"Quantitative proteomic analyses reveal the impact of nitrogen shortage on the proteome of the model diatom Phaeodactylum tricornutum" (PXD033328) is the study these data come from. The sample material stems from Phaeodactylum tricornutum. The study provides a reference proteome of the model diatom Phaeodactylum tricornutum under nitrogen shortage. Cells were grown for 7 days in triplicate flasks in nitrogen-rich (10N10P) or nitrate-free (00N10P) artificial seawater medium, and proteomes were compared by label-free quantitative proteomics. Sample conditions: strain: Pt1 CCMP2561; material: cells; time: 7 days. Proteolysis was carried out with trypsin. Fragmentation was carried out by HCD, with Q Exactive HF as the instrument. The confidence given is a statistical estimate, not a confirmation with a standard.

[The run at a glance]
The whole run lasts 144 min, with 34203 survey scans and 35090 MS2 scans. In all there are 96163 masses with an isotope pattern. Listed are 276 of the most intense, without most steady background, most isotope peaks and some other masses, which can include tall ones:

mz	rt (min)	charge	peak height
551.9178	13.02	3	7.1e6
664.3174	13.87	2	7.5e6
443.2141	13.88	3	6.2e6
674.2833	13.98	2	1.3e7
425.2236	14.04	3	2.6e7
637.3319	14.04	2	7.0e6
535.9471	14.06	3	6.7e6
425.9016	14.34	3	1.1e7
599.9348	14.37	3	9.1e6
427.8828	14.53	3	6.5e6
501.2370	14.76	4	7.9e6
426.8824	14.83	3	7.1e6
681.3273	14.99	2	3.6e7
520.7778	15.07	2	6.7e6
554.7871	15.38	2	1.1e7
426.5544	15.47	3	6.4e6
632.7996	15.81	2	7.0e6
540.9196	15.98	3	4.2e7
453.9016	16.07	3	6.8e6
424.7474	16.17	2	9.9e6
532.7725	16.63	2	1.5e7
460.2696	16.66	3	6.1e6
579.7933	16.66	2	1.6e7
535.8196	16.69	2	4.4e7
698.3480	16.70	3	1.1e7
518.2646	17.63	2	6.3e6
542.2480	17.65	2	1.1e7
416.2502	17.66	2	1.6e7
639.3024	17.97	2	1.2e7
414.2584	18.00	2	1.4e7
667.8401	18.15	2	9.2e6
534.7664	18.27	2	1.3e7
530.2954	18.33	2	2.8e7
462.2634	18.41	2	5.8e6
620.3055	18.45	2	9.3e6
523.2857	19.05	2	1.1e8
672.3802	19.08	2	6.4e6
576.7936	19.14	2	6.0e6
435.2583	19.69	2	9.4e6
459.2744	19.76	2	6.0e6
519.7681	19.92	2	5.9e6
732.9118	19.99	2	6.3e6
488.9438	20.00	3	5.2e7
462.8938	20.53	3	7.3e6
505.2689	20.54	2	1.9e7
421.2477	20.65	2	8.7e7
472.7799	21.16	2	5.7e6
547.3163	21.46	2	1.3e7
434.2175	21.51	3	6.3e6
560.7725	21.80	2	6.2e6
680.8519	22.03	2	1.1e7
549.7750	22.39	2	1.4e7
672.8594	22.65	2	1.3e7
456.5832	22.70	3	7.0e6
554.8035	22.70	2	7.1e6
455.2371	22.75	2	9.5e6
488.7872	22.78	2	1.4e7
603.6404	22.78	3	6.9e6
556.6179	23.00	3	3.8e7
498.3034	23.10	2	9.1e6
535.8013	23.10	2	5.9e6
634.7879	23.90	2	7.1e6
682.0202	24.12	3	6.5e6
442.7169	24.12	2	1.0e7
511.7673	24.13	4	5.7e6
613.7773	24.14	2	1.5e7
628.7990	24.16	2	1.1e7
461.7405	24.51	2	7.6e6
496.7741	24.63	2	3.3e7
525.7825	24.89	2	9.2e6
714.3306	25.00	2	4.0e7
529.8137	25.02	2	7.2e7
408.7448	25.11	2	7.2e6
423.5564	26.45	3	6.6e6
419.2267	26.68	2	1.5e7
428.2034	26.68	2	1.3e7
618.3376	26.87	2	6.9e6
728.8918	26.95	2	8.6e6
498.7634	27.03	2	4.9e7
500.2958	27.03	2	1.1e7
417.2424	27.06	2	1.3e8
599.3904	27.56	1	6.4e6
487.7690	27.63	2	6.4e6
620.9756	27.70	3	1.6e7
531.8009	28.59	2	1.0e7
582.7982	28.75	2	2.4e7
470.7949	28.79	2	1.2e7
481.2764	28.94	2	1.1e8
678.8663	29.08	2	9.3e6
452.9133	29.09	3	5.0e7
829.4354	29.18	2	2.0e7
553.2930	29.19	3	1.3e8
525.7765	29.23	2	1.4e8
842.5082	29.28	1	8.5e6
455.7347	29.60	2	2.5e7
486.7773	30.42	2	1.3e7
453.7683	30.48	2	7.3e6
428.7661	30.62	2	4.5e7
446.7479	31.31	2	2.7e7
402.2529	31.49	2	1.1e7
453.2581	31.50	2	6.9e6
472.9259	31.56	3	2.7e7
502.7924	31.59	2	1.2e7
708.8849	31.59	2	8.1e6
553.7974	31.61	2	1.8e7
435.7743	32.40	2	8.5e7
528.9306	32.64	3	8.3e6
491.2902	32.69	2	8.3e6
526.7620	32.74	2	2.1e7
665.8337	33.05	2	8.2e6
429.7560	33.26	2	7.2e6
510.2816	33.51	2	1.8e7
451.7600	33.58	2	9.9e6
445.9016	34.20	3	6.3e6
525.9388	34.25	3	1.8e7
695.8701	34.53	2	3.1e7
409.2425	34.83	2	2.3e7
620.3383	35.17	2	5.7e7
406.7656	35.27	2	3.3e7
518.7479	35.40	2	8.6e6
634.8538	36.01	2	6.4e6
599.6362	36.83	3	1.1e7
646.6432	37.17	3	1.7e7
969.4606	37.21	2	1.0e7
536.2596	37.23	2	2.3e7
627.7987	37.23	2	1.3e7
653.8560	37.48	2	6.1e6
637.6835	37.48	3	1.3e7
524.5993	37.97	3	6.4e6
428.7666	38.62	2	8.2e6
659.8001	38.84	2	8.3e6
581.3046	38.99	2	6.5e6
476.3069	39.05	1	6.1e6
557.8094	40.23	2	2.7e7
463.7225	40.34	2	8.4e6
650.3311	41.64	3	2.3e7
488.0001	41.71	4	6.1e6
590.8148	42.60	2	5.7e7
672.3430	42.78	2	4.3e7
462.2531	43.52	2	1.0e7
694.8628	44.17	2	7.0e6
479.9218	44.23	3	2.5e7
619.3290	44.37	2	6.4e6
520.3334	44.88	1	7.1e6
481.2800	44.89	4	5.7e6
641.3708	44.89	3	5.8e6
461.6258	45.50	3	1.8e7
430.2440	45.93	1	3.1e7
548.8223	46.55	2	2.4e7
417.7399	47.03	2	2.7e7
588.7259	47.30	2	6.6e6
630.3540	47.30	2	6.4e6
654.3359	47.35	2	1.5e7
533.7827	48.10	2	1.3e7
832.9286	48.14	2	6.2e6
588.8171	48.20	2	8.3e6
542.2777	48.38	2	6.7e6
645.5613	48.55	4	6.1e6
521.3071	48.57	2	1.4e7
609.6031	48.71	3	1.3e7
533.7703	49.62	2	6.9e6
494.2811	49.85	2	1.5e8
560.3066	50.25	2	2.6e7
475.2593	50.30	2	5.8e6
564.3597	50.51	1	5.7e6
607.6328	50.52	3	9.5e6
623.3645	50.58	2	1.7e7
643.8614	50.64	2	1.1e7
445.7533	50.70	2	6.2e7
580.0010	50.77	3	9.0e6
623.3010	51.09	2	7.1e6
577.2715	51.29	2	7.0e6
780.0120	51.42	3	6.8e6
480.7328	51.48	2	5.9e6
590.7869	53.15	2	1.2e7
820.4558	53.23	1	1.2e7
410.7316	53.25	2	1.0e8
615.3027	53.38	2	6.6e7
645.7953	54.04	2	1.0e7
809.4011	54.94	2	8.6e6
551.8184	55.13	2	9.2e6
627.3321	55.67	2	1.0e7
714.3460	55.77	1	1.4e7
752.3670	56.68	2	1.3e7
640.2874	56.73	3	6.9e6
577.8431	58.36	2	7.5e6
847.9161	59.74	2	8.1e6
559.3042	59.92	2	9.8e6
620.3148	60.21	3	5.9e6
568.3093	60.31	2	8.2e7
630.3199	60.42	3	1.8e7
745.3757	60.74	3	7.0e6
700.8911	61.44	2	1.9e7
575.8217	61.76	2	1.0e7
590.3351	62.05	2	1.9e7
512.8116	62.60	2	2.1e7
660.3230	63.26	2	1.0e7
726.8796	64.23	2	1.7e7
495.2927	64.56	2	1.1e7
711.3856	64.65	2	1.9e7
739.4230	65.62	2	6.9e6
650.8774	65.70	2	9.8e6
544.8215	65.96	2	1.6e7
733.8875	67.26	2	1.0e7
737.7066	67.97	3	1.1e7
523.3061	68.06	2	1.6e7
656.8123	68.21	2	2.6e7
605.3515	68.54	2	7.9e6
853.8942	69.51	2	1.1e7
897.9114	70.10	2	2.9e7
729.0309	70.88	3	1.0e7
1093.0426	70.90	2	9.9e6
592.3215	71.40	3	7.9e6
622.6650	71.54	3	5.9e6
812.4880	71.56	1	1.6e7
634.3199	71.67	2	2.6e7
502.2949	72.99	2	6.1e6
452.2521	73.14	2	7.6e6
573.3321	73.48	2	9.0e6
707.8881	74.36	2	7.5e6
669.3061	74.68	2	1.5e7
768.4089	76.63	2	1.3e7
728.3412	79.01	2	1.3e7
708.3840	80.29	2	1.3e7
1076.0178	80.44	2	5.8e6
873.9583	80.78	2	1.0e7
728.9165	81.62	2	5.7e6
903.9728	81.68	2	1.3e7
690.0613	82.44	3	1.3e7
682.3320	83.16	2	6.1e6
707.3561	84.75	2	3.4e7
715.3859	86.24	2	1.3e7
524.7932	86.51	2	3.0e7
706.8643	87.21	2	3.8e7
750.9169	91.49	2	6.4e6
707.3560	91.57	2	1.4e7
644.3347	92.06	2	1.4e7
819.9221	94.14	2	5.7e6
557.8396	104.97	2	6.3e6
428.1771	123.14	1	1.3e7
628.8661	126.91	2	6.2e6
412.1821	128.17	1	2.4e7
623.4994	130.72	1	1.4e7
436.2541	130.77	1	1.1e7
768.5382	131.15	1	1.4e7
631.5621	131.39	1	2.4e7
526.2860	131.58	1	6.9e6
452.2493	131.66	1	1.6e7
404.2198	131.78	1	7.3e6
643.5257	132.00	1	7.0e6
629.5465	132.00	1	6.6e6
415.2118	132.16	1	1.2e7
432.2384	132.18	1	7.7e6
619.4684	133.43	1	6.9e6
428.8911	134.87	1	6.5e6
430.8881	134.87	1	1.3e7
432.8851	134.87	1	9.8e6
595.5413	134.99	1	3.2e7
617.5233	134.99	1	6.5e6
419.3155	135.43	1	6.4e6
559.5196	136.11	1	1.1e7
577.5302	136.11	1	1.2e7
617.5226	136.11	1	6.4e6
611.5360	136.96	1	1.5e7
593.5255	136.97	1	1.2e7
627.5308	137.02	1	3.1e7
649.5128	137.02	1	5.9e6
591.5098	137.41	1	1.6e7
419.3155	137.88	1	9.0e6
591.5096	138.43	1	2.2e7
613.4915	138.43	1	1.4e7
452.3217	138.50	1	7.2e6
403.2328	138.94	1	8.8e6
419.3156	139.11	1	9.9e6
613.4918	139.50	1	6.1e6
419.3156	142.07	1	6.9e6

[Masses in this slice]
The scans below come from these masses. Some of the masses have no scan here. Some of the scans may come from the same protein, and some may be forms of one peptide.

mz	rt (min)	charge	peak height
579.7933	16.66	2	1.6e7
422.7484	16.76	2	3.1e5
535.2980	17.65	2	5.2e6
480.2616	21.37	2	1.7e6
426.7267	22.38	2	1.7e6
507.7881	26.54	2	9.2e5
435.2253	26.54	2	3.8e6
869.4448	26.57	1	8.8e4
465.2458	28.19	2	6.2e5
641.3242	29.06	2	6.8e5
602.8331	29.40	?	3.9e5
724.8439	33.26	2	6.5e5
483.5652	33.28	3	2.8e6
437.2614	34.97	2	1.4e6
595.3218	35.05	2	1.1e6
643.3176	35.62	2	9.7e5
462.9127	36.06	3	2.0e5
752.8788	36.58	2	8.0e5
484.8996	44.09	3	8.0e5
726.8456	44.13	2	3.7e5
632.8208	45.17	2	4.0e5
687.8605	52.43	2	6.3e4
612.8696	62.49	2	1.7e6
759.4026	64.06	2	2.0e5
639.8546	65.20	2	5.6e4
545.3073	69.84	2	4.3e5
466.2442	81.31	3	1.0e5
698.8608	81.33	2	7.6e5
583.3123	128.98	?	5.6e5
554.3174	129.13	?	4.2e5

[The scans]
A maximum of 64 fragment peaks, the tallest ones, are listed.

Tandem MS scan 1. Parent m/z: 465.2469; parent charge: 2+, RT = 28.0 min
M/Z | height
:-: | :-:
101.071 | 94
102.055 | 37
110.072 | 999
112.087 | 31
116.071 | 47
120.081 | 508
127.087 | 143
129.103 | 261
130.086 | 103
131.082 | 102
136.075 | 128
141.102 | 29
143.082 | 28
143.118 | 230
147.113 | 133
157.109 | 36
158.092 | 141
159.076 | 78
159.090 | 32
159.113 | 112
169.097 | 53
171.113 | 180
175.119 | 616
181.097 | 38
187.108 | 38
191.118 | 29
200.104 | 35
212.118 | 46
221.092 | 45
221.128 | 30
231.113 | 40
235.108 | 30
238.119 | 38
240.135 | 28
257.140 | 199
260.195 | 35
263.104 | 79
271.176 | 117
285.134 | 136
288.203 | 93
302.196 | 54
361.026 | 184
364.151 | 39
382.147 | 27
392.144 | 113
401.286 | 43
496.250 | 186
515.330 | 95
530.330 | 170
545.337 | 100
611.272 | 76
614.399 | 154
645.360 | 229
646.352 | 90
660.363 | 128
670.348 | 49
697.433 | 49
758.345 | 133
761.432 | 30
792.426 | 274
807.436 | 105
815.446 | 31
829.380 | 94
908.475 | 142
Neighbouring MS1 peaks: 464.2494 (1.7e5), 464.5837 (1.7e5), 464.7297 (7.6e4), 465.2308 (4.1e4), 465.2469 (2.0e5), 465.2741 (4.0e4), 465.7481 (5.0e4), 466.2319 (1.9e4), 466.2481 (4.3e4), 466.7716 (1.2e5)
Best hit: HFDEILR (confidence 0.99)
Source protein: Glutathione reductase (Gsr_2, B7FZC3)
Fragment annotation: immonium E = 102.055, immonium H = 110.072, immonium R-NH3 = 112.087, immonium F = 120.081, y1-H2O = 157.109, y1-NH3 = 158.092, y1 = 175.119, int(FD-CO) = 235.108, a2 = 257.140, int(FD) = 263.104, y2-NH3 = 271.176, b2 = 285.134, y2 = 288.203, b3-H2O = 382.147, int(FDE) = 392.144, y3 = 401.286, y4 = 530.330, y5 = 645.360, y6 = 792.426

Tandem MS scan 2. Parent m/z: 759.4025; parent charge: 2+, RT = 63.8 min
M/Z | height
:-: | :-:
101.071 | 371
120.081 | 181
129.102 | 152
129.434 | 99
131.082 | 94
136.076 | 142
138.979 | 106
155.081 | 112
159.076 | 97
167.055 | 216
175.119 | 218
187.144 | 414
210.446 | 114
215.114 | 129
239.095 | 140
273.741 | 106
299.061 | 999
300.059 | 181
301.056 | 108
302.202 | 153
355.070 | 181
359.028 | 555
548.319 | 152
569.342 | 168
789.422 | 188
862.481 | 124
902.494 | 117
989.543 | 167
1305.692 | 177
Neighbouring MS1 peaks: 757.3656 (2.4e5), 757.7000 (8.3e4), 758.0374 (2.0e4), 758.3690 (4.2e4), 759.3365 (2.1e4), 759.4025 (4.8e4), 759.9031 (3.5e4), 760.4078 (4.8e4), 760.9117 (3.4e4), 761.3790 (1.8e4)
Best hit: SAQLESLGYPLSPR (confidence 0.90)
Source protein: Helicase-associated domain-containing protein (PTTT1_LOCUS28052, A0A8J9SY80)
Fragment annotation: immonium Q = 101.071, a2 = 131.082, immonium Y = 136.076, b2 = 159.076, y1 = 175.119, y5 = 569.342, y7 = 789.422, y9 = 989.543

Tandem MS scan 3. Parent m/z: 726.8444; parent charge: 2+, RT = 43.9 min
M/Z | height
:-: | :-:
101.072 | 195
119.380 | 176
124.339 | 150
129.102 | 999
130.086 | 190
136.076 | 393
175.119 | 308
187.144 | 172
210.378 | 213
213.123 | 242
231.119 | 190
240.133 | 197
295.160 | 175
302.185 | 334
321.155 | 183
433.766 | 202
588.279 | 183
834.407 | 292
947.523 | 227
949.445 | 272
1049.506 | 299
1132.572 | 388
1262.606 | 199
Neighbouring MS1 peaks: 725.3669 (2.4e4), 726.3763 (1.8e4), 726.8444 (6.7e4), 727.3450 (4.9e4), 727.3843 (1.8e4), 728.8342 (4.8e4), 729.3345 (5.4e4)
Best hit: KEM[Oxidation]VDFVSYYR (confidence 0.90)
Source protein: Uncharacterized protein (PTTT1_LOCUS2329, A0A8J9SDG2)
Fragment annotation: immonium Y = 136.076, y1 = 175.119, b2-H2O = 240.133, y2-NH3 = 321.155, y4 = 588.279, y6 = 834.407, y7 = 949.445

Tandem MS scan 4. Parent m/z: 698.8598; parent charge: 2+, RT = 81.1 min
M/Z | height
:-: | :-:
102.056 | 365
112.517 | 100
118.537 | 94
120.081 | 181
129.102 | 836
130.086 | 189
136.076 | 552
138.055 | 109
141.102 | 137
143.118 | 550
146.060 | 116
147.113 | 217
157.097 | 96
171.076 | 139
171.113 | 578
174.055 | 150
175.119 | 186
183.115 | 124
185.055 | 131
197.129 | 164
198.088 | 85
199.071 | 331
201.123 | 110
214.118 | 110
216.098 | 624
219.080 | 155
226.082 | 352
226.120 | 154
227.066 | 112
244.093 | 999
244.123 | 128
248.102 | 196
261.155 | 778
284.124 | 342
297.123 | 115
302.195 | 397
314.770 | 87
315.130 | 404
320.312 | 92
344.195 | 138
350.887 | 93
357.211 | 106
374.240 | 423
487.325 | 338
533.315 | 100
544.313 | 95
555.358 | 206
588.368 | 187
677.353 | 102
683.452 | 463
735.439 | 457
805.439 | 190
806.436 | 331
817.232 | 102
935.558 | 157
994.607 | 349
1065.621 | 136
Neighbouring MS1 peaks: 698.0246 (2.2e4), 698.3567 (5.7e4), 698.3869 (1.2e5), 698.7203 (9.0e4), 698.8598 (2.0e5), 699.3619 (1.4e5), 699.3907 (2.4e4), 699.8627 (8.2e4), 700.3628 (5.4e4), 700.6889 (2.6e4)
Best hit: NEAM[Oxidation]TVFTLLNK (confidence 0.99)
Source protein: 60S ribosomal protein L7a (PHATRDRAFT_23079, B7GA10)
Fragment annotation: immonium E = 102.056, immonium F = 120.081, y1-H2O = 129.102, y1-NH3 = 130.086, y1 = 147.113, a2 = 216.098, b2-H2O = 226.082, b2-NH3 = 227.066, b2 = 244.093, y2 = 261.155, b3-H2O = 297.123, b3 = 315.130, y3-NH3 = 357.211, y3 = 374.240, y4 = 487.325, y5 = 588.368, y6 = 735.439, y8 = 935.558

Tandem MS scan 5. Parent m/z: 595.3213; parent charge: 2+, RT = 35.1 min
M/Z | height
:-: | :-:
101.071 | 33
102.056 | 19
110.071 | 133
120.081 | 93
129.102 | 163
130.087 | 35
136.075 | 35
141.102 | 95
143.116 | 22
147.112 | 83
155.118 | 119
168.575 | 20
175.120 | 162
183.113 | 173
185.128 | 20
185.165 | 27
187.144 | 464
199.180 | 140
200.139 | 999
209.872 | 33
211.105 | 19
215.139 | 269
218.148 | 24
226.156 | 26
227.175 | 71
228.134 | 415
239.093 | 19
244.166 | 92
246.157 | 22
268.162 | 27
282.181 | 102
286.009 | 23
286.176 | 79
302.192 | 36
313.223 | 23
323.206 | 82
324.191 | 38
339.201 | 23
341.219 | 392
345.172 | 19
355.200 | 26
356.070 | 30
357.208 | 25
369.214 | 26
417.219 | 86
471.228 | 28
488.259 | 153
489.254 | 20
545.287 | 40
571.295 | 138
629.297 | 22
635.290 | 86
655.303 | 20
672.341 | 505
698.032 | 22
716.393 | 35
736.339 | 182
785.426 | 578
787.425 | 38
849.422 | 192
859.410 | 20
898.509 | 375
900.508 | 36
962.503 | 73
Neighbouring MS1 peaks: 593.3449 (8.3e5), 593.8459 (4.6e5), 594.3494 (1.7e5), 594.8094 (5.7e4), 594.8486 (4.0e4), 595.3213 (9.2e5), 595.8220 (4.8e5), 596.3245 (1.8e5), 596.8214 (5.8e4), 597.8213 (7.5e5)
Best hit: NLLITM[Oxidation]AGNAR (confidence 0.99)
Source protein: ATP synthase subunit O, mitochondrial (PTTT1_LOCUS46706, A0A8J9SHL9)
Fragment annotation: y1 = 175.120, a2 = 200.139, b2-NH3 = 211.105, b2 = 228.134, y2 = 246.157, a3 = 313.223, b3-H2O = 323.206, b3-NH3 = 324.191, b3 = 341.219, y4 = 417.219, y5-NH3 = 471.228, y5 = 488.259, y6-CH4SO = 571.295, y6 = 635.290, y7-CH4SO = 672.341, y7 = 736.339, y8-CH4SO = 785.426, y8 = 849.422, y9-CH4SO = 898.509, y9 = 962.503

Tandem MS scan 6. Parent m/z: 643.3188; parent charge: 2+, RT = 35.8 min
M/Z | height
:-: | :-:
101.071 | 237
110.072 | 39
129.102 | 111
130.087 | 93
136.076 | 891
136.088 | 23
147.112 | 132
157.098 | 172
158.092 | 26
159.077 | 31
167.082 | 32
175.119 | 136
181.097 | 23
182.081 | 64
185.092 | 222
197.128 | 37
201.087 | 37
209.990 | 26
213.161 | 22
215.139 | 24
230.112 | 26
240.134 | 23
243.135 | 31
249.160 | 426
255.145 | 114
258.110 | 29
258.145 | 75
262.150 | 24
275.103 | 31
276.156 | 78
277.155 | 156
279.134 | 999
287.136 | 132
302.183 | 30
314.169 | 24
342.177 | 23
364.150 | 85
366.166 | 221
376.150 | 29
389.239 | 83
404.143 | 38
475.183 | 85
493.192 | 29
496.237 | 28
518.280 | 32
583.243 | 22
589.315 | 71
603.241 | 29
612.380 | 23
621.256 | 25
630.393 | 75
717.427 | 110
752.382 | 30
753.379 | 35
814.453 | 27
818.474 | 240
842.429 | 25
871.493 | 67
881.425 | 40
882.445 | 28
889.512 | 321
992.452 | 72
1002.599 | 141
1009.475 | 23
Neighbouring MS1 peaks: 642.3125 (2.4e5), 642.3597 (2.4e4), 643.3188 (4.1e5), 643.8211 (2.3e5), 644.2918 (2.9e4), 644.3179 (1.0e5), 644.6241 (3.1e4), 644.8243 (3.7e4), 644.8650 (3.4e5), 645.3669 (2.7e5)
Best hit: LYQEYAEIEK (confidence 0.99)
Source protein: Uncharacterized protein (PTTT1_LOCUS2329, A0A8J9SDG2)
Fragment annotation: immonium Q = 101.071, y1-H2O = 129.102, y1-NH3 = 130.087, immonium Y = 136.076, y1 = 147.112, a2 = 249.160, y2-H2O = 258.145, y2 = 276.156, b2 = 277.155, int(AEI) = 314.169, int(EYA) = 364.150, y3 = 389.239, int(EYAE) = 493.192, y8-H2O++ = 496.237, y4 = 518.280, y5 = 589.315, y6 = 752.382, y7 = 881.425, y8-NH3 = 992.452, y8 = 1009.475

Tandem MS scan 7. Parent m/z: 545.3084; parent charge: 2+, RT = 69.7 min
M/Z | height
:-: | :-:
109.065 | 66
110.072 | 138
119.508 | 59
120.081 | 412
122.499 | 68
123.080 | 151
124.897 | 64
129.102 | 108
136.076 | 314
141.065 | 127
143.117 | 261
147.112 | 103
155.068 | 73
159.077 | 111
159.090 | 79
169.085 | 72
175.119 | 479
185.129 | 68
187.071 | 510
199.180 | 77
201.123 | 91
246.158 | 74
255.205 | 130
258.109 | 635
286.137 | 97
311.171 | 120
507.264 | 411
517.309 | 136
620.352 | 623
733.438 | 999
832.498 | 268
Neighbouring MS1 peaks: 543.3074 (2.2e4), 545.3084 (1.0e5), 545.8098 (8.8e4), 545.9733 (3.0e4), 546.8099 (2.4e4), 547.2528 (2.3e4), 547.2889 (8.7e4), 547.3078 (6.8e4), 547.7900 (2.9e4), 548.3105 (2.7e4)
Best hit: ADAVLLNFAR (confidence 0.99)
Source protein: phosphoglycerate dehydrogenase (PHATRDRAFT_45592, B7FY72)
Fragment annotation: immonium F = 120.081, a2 = 159.077, y1 = 175.119, b2 = 187.071, y2 = 246.158, b3 = 258.109, int(DAV) = 286.137, y4 = 507.264, y5 = 620.352, y6 = 733.438, y7 = 832.498

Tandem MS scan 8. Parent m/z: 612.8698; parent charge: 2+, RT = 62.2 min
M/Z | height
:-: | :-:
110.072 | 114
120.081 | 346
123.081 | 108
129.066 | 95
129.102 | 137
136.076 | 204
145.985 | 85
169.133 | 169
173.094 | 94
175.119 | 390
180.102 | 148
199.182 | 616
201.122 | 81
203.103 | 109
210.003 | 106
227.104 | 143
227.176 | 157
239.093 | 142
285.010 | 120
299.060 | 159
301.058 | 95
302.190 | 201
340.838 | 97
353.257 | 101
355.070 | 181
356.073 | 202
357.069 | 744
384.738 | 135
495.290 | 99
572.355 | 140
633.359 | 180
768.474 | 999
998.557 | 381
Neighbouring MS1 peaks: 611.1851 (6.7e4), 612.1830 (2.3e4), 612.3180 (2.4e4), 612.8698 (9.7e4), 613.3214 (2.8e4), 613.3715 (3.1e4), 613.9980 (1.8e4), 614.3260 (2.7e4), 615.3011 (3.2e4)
Best hit: ILTEPVANLVR (confidence 0.90)
Source protein: ATP-dependent protease ATPase subunit HslU (PHATR_41790, B5Y4Z9)
Fragment annotation: y1 = 175.119, a2 = 199.182, b2 = 227.176, y7++ = 384.738, int(PVANL) = 495.290, y5 = 572.355, y7 = 768.474, y9 = 998.557

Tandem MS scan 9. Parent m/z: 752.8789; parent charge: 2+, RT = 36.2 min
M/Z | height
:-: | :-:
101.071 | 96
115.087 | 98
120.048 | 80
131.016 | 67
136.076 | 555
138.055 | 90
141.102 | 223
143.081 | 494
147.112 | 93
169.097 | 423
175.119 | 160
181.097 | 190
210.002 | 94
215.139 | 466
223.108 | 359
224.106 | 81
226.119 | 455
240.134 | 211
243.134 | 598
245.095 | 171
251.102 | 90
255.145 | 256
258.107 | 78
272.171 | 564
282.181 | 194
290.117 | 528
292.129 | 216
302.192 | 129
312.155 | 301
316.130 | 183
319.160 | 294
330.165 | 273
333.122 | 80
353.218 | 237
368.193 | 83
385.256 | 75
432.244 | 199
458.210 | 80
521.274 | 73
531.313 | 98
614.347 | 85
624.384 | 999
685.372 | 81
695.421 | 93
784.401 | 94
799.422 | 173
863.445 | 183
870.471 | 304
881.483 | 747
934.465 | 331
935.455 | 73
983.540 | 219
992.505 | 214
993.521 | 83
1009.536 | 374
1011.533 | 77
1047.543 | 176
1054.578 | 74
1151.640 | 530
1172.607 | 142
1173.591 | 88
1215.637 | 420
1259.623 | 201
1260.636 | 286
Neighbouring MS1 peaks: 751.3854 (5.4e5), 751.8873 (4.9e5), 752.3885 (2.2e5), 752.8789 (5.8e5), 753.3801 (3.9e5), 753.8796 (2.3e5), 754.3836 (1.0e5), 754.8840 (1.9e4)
Best hit: AAM[Oxidation]PALANAM[Oxidation]VIGDK (confidence 0.99)
Source protein: Long-chain acyl-CoA synthetase 4 (U5TS58)
Fragment annotation: a2 = 115.087, b2 = 143.081, y1 = 147.112, b3-CH4SO = 226.119, b3 = 290.117, y3 = 319.160, y4 = 432.244, b5 = 458.210, y5 = 531.313, y6-CH4SO = 614.347, y9-CH4SO = 870.471, y9 = 934.465, y10 = 1047.543, y12-CH4SO = 1151.640, y12 = 1215.637

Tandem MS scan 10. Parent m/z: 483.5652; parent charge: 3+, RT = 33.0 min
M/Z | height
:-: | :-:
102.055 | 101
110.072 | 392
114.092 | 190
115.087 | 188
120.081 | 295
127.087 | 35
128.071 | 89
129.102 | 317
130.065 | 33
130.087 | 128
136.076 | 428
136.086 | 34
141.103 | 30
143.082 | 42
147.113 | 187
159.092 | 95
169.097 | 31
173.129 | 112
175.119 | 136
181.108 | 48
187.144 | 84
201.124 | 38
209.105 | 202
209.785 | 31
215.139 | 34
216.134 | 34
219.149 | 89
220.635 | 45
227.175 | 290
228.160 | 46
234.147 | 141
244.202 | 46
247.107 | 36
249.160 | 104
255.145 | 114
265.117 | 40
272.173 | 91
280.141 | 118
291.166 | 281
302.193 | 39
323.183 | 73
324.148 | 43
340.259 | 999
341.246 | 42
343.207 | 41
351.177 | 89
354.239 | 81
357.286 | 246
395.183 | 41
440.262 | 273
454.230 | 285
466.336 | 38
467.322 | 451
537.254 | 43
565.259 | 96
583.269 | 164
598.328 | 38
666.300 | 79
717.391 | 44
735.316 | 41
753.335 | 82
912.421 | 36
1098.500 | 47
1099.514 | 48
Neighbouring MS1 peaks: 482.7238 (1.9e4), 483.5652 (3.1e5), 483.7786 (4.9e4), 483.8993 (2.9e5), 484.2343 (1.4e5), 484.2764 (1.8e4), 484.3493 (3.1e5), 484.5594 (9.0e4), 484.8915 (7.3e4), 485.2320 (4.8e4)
Best hit: AAAHWESLEYGSK (confidence 0.99)
Source protein: Long-chain acyl-CoA synthetase 4 (U5TS58)
Fragment annotation: immonium E = 102.055, immonium H = 110.072, a2 = 115.087, y1-H2O = 129.102, y1-NH3 = 130.087, immonium Y = 136.076, b2 = 143.082, y1 = 147.113, immonium W = 159.092, y2-H2O = 216.134, y2 = 234.147, int(AAH) = 280.141, y3 = 291.166, a4 = 323.183, b4 = 351.177, int(AHW) = 395.183, y4 = 454.230, b5 = 537.254, y5-H2O = 565.259, y5 = 583.269, b6 = 666.300, b7-H2O = 735.316, b7 = 753.335, y8 = 912.421, y9 = 1098.500

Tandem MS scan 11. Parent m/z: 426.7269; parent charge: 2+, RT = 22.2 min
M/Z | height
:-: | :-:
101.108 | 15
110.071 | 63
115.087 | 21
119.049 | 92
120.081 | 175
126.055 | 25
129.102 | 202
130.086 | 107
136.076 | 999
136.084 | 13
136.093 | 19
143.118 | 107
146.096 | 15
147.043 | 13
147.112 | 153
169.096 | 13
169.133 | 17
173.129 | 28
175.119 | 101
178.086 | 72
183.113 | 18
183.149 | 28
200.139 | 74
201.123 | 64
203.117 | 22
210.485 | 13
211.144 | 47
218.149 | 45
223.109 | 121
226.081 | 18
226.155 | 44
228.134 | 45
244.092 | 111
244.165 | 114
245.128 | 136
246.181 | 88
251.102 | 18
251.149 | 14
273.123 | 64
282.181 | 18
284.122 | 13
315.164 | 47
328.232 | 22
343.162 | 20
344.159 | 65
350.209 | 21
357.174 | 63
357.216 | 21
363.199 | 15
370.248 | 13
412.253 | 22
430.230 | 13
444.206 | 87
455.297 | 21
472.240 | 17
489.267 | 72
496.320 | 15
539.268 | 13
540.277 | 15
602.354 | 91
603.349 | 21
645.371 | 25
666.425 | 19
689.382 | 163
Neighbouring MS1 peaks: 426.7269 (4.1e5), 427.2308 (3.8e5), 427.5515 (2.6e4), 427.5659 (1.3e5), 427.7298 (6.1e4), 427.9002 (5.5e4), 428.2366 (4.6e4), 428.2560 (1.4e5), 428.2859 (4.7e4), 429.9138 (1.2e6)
Best hit: YSLNEVK (confidence 0.98)
Source protein: Chlorophyll a-b binding protein, chloroplastic (PTTT1_LOCUS20310, A0A8J9X215)
Fragment annotation: immonium K = 101.108, y1-H2O = 129.102, y1-NH3 = 130.086, immonium Y = 136.076, y1 = 147.112, int(SL-CO) = 173.129, int(SL-H2O) = 183.113, int(LN-CO) = 200.139, int(SL) = 201.123, a2 = 223.109, int(NE-H2O) = 226.081, int(LN) = 228.134, int(NE) = 244.092, y2 = 246.181, b2 = 251.102, int(SLN) = 315.164, int(NEV) = 343.162, int(LNE) = 357.174, y3-H2O = 357.216, int(SLNE) = 444.206, y4-NH3 = 472.240, y4 = 489.267, y5 = 602.354, y6 = 689.382

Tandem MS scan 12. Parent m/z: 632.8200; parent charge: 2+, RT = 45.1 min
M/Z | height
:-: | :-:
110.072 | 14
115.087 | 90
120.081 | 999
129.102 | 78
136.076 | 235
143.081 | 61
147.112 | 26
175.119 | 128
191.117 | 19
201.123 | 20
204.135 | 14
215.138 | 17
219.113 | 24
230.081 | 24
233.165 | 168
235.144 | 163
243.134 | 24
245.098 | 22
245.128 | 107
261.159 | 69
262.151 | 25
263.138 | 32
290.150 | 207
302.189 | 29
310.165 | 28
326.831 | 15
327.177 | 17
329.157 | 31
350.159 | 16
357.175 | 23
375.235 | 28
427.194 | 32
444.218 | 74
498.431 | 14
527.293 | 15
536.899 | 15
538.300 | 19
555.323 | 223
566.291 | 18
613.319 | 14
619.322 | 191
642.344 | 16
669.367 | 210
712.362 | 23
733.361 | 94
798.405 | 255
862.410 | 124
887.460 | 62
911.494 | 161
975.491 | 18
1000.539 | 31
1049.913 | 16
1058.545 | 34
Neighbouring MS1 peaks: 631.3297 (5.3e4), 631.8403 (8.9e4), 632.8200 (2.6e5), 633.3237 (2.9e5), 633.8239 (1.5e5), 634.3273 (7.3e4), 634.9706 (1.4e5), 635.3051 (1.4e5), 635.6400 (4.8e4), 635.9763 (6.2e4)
Best hit: AAFLENPM[Oxidation]ISR (confidence 0.99)
Source protein: ATP synthase subunit O, mitochondrial (PTTT1_LOCUS46706, A0A8J9SHL9)
Fragment annotation: a2 = 115.087, immonium F = 120.081, b2 = 143.081, y1 = 175.119, int(AF-CO) = 191.117, int(IS) = 201.123, int(LE-CO) = 215.138, int(AF) = 219.113, int(FL-CO) = 233.165, int(LE) = 243.134, int(FL) = 261.159, y2 = 262.151, b3 = 290.150, y5++ = 310.165, int(LEN) = 357.175, y3 = 375.235, y5-CH4SO = 555.323, y5 = 619.322, y6-CH4SO = 669.367, y6 = 733.361, y7-CH4SO = 798.405, y7 = 862.410, y8-CH4SO = 911.494, y8 = 975.491

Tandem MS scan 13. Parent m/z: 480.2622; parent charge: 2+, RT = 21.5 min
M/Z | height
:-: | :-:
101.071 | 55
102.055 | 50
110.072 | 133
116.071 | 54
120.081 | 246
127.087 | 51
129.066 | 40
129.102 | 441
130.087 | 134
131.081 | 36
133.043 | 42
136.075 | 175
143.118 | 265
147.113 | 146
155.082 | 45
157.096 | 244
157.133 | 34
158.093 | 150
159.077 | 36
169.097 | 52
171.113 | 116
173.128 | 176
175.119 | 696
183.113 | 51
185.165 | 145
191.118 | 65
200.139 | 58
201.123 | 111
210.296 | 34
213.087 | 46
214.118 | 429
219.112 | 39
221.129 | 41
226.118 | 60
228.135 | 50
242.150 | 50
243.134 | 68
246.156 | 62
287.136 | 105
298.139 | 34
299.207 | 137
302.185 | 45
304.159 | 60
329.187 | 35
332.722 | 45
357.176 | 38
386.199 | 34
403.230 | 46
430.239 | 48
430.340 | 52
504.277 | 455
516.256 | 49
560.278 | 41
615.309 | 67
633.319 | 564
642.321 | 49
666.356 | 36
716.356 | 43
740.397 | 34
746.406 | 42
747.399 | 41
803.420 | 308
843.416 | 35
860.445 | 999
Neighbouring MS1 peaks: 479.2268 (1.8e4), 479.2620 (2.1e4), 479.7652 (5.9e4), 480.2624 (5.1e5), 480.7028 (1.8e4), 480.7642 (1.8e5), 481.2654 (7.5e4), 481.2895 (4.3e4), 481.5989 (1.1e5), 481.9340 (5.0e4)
Best hit: VGGLETVER (confidence 0.99)
Source protein: ATP synthase subunit O, mitochondrial (PTTT1_LOCUS46706, A0A8J9SHL9)
Fragment annotation: immonium E = 102.055, a2 = 129.102, int(GL-CO) = 143.118, b2 = 157.096, y1-NH3 = 158.093, int(GL) = 171.113, int(TV-CO) = 173.128, y1 = 175.119, int(TV-H2O) = 183.113, int(TV) = 201.123, b3 = 214.118, int(GGL) = 228.135, int(LE) = 243.134, y2-NH3 = 287.136, y2 = 304.159, int(GGLE) = 357.176, y3-NH3 = 386.199, y3 = 403.230, y4 = 504.277, y5-H2O = 615.309, y5 = 633.319, y6 = 746.406, y7 = 803.420, y8-NH3 = 843.416, y8 = 860.445

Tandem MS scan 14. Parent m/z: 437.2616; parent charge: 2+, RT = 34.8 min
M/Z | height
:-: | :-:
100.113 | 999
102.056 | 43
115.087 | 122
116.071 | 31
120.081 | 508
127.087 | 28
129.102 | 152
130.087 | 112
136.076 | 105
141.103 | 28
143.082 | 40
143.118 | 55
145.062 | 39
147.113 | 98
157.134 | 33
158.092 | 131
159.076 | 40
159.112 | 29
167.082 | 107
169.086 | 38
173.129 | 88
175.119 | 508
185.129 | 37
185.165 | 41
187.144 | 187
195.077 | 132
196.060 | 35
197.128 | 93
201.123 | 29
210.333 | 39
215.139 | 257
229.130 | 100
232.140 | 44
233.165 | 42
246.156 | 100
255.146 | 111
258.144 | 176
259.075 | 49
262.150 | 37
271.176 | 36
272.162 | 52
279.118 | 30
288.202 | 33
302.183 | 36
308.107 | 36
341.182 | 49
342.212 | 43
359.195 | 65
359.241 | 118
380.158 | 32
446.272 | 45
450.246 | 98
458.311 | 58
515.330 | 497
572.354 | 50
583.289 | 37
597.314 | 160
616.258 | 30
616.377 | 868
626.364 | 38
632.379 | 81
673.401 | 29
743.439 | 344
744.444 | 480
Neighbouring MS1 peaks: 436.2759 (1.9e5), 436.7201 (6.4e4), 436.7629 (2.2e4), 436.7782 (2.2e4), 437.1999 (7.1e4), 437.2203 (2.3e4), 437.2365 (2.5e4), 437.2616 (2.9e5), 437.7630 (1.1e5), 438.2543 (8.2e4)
Best hit: EKTLNIR (confidence 0.50); TVGTNILR (confidence 0.10)
The evidence is split between these peptides.
Fragment annotation (top candidate): a1 = 102.056, y1-NH3 = 158.092, y1 = 175.119, b2 = 258.144, y2-NH3 = 271.176, y2 = 288.202, b3-H2O = 341.182, b3 = 359.195, y4 = 515.330, y5 = 616.377

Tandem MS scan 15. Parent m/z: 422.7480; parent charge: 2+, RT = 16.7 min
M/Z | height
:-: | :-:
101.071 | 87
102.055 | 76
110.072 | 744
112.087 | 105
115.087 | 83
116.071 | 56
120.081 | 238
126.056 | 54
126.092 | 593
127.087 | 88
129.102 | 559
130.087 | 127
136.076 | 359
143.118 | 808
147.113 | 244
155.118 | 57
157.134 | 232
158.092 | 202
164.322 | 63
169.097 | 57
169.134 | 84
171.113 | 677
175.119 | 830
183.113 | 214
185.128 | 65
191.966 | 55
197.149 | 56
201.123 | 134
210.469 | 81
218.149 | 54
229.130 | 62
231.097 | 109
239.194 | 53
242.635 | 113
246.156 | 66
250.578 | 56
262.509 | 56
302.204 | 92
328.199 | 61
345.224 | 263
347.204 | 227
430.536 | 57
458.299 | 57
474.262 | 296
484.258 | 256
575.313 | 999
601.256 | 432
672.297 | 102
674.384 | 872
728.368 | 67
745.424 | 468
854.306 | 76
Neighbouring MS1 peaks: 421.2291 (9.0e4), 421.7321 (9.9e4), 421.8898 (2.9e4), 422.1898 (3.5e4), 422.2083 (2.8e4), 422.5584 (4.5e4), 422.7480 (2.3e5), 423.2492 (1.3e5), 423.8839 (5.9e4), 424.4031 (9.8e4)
Best hit: VAVTEVAR (confidence 0.99)
Source protein: Glutathione reductase (Gsr_2, B7FZC3)
Fragment annotation: immonium E = 102.055, immonium R-NH3 = 112.087, a2 = 143.118, y1-NH3 = 158.092, b2 = 171.113, y1 = 175.119, int(VT-H2O) = 183.113, int(VT) = 201.123, y2-NH3 = 229.130, int(TE) = 231.097, y2 = 246.156, y3-NH3 = 328.199, y3 = 345.224, y4 = 474.262, y5 = 575.313, y6 = 674.384, y7 = 745.424

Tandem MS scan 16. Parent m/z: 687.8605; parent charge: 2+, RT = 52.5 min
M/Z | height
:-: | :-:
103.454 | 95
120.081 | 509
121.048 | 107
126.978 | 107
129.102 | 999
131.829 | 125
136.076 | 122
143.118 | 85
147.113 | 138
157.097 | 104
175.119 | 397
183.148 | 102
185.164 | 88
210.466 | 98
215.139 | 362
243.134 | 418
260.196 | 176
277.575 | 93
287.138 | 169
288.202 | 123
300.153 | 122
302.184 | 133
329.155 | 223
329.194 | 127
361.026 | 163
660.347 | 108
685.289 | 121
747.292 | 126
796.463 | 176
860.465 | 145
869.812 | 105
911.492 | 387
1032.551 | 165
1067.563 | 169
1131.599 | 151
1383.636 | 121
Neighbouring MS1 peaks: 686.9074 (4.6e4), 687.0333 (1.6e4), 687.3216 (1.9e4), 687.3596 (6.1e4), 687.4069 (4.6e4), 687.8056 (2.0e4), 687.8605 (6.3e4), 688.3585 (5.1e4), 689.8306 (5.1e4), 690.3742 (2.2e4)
Best hit: IEGVDTVLM[Oxidation]APGR via the M+1 peak (confidence 0.99)
Source protein: Glutathione reductase (Gsr_2, B7FZC3)
Fragment annotation: y1 = 175.119, a2 = 215.139, b2 = 243.134, b3 = 300.153, y3 = 329.194, y6 = 660.347, y8-CH4SO = 796.463, y8 = 860.465, y9-CH4SO = 911.492, y11 = 1131.599

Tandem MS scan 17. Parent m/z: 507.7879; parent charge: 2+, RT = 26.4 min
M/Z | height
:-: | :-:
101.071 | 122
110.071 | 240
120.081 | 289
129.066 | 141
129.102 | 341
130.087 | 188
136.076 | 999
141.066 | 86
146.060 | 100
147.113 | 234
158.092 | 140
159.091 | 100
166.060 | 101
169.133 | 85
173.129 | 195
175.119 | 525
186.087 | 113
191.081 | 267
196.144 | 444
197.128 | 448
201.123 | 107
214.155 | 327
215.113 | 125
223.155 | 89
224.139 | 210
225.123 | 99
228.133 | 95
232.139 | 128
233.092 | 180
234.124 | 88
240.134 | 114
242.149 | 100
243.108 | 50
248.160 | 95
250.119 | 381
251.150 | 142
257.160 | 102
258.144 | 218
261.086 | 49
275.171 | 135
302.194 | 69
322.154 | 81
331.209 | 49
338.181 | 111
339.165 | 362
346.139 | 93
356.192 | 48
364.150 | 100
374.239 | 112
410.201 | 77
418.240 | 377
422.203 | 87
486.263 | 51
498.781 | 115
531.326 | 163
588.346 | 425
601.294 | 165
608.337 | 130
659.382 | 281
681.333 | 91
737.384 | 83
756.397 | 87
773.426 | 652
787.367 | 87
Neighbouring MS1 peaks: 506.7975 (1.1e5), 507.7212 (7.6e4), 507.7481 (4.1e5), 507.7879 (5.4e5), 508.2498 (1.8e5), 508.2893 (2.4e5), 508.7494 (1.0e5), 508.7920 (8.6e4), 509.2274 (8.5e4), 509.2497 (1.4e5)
Best hit: QLNAGISVGR (confidence 0.99)
Source protein: Uncharacterized protein (PHATRDRAFT_49301, B7GA54)
Fragment annotation: a1 = 101.071, y1-NH3 = 158.092, y1 = 175.119, a2 = 214.155, y2-NH3 = 215.113, b2-H2O = 224.139, b2-NH3 = 225.123, y2 = 232.139, int(GIS-H2O) = 240.134, b2 = 242.149, int(NAG) = 243.108, y5-H2O++ = 257.160, int(GIS) = 258.144, y3 = 331.209, b3-H2O = 338.181, b3-NH3 = 339.165, b3 = 356.192, b4-NH3 = 410.201, y4 = 418.240, p-H2O++ = 498.781, y5 = 531.326, y6 = 588.346, y7 = 659.382, y8-NH3 = 756.397, y8 = 773.426

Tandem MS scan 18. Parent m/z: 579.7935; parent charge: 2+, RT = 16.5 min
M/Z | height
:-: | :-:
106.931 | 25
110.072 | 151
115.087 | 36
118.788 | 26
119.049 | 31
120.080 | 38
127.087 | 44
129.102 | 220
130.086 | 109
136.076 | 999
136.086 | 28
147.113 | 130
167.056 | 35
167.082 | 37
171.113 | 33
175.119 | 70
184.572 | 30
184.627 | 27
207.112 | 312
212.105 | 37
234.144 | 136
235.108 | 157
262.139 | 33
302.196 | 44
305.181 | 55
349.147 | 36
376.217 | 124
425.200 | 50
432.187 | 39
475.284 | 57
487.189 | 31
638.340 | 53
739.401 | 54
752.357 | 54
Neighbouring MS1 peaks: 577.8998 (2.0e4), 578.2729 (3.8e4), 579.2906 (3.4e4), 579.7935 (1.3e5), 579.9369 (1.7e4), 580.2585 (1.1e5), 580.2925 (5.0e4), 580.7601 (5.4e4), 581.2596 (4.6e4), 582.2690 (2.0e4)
Best hit: YANATYVAASK (confidence 0.99)
Source protein: ATP synthase subunit O, mitochondrial (PTTT1_LOCUS46706, A0A8J9SHL9)
Fragment annotation: y1-H2O = 129.102, y1-NH3 = 130.086, immonium Y = 136.076, y1 = 147.113, int(VA) = 171.113, a2 = 207.112, y2 = 234.144, b2 = 235.108, y3 = 305.181, b3 = 349.147, y4 = 376.217, y5 = 475.284, y6 = 638.340, y7 = 739.401

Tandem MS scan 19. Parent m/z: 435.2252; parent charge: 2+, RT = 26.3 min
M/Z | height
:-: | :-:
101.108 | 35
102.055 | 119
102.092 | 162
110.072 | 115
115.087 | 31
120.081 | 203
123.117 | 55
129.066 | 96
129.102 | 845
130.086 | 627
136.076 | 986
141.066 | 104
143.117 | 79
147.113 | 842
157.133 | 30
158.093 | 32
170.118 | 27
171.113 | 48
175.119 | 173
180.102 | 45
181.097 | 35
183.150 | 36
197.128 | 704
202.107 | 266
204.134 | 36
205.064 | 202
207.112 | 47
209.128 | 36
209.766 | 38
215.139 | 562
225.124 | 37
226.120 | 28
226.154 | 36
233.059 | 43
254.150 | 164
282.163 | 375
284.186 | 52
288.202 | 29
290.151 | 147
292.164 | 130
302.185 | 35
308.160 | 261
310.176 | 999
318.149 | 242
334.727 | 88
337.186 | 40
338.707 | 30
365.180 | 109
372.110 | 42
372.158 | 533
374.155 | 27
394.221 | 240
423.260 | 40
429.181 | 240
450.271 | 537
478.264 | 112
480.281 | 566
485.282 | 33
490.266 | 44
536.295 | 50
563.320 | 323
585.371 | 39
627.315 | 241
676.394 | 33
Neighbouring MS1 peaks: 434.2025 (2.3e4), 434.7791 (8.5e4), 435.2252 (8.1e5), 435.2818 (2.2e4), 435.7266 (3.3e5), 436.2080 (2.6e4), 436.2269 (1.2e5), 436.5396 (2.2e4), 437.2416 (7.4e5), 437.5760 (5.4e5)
Best hit: ELM[Oxidation]GLYK (confidence 0.99)
Source protein: ATP synthase subunit O, mitochondrial (PTTT1_LOCUS46706, A0A8J9SHL9)
Fragment annotation: immonium K = 101.108, a1 = 102.055, y1-H2O = 129.102, y1-NH3 = 130.086, immonium Y = 136.076, int(GL-CO) = 143.117, y1 = 147.113, int(GL) = 171.113, int(M[Oxidation]G) = 205.064, a2 = 215.139, b2-H2O = 225.124, y2-H2O = 292.164, y2 = 310.176, int(LM[Oxidation]G) = 318.149, b3-H2O = 372.158, y3 = 423.260, b4-H2O = 429.181, y4 = 480.281, y5-CH4SO = 563.320, y5 = 627.315

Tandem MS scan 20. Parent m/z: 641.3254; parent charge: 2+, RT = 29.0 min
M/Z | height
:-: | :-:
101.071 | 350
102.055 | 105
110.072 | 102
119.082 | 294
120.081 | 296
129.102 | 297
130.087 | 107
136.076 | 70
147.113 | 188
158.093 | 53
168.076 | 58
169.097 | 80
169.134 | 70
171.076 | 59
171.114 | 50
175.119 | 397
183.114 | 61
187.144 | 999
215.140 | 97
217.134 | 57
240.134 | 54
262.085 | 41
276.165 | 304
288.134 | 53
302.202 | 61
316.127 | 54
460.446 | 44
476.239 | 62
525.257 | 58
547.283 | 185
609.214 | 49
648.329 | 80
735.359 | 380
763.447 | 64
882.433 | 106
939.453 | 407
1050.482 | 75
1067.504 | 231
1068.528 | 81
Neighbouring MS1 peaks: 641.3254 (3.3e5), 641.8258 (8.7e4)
Best hit: TIQGFSTAAETR (confidence 0.99)
Source protein: Iron starvation induced protein (ISIP2A, B7FYL2)
Fragment annotation: immonium Q = 101.071, immonium E = 102.055, immonium F = 120.081, y1-NH3 = 158.093, y1 = 175.119, a2 = 187.144, b2 = 215.140, y2 = 276.165, y4 = 476.239, y10-H2O++ = 525.257, b5 = 547.283, y6 = 648.329, b7 = 735.359, y8 = 882.433, y9 = 939.453, y10-NH3 = 1050.482, y10 = 1067.504

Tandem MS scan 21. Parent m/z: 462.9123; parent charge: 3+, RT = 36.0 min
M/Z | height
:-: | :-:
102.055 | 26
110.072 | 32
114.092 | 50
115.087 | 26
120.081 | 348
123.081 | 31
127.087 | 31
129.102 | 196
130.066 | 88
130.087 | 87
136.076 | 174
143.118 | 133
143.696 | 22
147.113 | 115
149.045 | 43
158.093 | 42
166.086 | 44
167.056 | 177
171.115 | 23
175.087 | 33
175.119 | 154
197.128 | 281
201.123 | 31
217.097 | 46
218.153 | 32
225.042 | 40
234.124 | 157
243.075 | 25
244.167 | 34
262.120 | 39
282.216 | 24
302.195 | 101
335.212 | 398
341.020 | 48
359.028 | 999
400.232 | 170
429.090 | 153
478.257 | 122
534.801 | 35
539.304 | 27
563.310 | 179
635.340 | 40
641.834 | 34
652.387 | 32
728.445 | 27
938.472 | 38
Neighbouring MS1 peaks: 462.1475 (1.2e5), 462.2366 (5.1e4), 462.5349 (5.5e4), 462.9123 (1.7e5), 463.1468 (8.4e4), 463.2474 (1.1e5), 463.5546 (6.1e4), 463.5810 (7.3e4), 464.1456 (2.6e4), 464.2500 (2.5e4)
Best hit: NFGIGNDIRPAGR (confidence 0.99)
Source protein: 60S ribosomal protein L7a (PHATRDRAFT_23079, B7GA10)
Fragment annotation: immonium F = 120.081, y1-NH3 = 158.093, y1 = 175.119, a2 = 234.124, b2 = 262.120, y6++ = 335.212, y4 = 400.232, y9++ = 478.257, y10++ = 534.801, y5-NH3 = 539.304, y11++ = 563.310, y6-NH3 = 652.387, y9-NH3 = 938.472

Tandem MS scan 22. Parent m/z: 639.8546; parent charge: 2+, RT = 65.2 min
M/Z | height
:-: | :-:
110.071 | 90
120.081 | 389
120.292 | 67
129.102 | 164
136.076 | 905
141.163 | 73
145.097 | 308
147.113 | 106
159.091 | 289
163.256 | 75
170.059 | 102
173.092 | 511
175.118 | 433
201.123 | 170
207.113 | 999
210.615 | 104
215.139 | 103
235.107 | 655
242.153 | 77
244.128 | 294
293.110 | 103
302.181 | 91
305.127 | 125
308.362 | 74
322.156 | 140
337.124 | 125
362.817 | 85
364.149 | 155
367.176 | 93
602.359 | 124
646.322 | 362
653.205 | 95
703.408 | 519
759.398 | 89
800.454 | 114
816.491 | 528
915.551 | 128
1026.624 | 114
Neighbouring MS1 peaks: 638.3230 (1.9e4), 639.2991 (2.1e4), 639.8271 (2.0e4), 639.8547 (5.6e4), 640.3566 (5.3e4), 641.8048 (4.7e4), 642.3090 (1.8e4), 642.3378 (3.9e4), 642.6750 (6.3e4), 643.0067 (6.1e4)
Best hit: AYEVLTSIVQR (confidence 0.99)
Source protein: J domain-containing protein (PTTT1_LOCUS54256, A0A8J9XAK7)
Fragment annotation: immonium Y = 136.076, y1 = 175.118, int(SI) = 201.123, a2 = 207.113, int(LT) = 215.139, b2 = 235.107, int(YE) = 293.110, b3 = 364.149, y5 = 602.359, y6 = 703.408, y7 = 816.491, y8 = 915.551

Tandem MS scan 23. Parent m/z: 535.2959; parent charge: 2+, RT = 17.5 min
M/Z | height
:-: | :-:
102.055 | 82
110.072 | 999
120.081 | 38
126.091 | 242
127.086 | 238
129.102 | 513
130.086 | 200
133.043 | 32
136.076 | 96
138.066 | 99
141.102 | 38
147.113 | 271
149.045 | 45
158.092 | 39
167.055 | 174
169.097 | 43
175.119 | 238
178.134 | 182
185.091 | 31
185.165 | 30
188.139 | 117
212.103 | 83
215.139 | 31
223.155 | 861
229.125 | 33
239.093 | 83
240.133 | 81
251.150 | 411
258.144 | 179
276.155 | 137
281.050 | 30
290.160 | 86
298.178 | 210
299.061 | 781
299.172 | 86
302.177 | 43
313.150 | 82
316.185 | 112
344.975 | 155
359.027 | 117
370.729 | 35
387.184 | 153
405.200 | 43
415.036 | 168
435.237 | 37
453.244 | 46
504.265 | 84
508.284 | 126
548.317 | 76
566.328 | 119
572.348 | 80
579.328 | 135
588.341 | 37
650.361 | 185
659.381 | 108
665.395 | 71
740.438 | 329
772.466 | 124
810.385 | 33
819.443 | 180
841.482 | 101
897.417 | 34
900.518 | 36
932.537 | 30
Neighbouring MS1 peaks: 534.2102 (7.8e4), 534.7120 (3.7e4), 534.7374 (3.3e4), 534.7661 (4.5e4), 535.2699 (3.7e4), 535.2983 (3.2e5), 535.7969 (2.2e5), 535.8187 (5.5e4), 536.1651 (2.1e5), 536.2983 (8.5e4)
Best hit: HITTLVEEK (confidence 0.99)
Source protein: 60S ribosomal protein L7a (PHATRDRAFT_23079, B7GA10)
Fragment annotation: immonium E = 102.055, immonium H = 110.072, y1-H2O = 129.102, y1-NH3 = 130.086, y1 = 147.113, int(IT) = 215.139, a2 = 223.155, b2 = 251.150, y2-H2O = 258.144, y2 = 276.155, int(ITT-H2O) = 298.178, int(ITT) = 316.185, y3-H2O = 387.184, y3 = 405.200, b4-H2O = 435.237, b4 = 453.244, y4 = 504.265, b5-H2O = 548.317, b5 = 566.328, b6 = 665.395, y7 = 819.443

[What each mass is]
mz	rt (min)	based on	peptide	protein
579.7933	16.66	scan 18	YANATYVAASK	ATP synthase subunit O, mitochondrial (A0A8J9SHL9)
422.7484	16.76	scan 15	VAVTEVAR	Glutathione reductase (B7FZC3)
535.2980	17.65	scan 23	HITTLVEEK	60S ribosomal protein L7a (B7GA10)
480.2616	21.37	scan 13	VGGLETVER	ATP synthase subunit O, mitochondrial (A0A8J9SHL9)
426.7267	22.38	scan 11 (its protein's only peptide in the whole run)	YSLNEVK	Chlorophyll a-b binding protein, chloroplastic (A0A8J9X215) (rests on one peptide)
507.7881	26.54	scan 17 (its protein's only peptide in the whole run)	QLNAGISVGR	Uncharacterized protein (B7GA54) (rests on one peptide)
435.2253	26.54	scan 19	ELM[Oxidation]GLYK	ATP synthase subunit O, mitochondrial (A0A8J9SHL9)
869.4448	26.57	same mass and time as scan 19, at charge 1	ELM[Oxidation]GLYK	ATP synthase subunit O, mitochondrial (A0A8J9SHL9)
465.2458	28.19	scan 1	HFDEILR	Glutathione reductase (B7FZC3)
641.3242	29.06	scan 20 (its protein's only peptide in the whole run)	TIQGFSTAAETR	ISIP2A (rests on one peptide)
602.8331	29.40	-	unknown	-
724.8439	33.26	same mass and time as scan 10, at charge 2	AAAHWESLEYGSK	Long-chain acyl-CoA synthetase 4 (U5TS58)
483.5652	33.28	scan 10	AAAHWESLEYGSK	Long-chain acyl-CoA synthetase 4 (U5TS58)
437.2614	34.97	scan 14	EKTLNIR (only a guess)	-
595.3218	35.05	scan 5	NLLITM[Oxidation]AGNAR	ATP synthase subunit O, mitochondrial (A0A8J9SHL9)
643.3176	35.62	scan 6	LYQEYAEIEK	Uncharacterized protein (A0A8J9SDG2)
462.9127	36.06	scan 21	NFGIGNDIRPAGR	60S ribosomal protein L7a (B7GA10)
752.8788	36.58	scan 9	AAM[Oxidation]PALANAM[Oxidation]VIGDK	Long-chain acyl-CoA synthetase 4 (U5TS58)
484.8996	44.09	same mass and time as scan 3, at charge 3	KEM[Oxidation]VDFVSYYR	Uncharacterized protein (A0A8J9SDG2)
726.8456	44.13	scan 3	KEM[Oxidation]VDFVSYYR	Uncharacterized protein (A0A8J9SDG2)
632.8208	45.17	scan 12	AAFLENPM[Oxidation]ISR	ATP synthase subunit O, mitochondrial (A0A8J9SHL9)
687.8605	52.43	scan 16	IEGVDTVLM[Oxidation]APGR via the M+1 peak	Glutathione reductase (B7FZC3)
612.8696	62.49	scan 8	ILTEPVANLVR	ATP-dependent protease ATPase subunit HslU (B5Y4Z9)
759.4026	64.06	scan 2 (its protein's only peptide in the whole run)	SAQLESLGYPLSPR	Helicase-associated domain-containing protein (A0A8J9SY80) (rests on one peptide)
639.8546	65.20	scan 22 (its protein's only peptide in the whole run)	AYEVLTSIVQR	J domain-containing protein (A0A8J9XAK7) (rests on one peptide)
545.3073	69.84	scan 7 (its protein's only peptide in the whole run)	ADAVLLNFAR	phosphoglycerate dehydrogenase (B7FY72) (rests on one peptide)
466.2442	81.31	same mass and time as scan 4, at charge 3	NEAM[Oxidation]TVFTLLNK	60S ribosomal protein L7a (B7GA10)
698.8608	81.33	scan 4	NEAM[Oxidation]TVFTLLNK	60S ribosomal protein L7a (B7GA10)
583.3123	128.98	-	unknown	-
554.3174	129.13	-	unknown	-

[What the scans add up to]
- Scans 1, 15 and 16: 3 peptides of Glutathione reductase (Gsr_2, B7FZC3). These scans cover residues 38-45, 219-225 and 267-279 of its 496 residues.
- Scans 3 and 6: 2 peptides of Uncharacterized protein (PTTT1_LOCUS2329, A0A8J9SDG2). These scans cover residues 86-96 and 138-147 of its 153 residues.
- Scans 4, 21 and 23: 3 peptides of 60S ribosomal protein L7a (PHATRDRAFT_23079, B7GA10). These scans cover residues 29-41, 82-93 and 131-139 of its 259 residues.
- Scans 5, 12, 13, 18 and 19: 5 peptides of ATP synthase subunit O, mitochondrial (PTTT1_LOCUS46706, A0A8J9SHL9). These scans cover residues 52-78, 87-97 and 116-126 of its 220 residues.
- Scans 9 and 10: 2 peptides of Long-chain acyl-CoA synthetase 4 (U5TS58). These scans cover residues 348-360 and 535-549 of its 663 residues.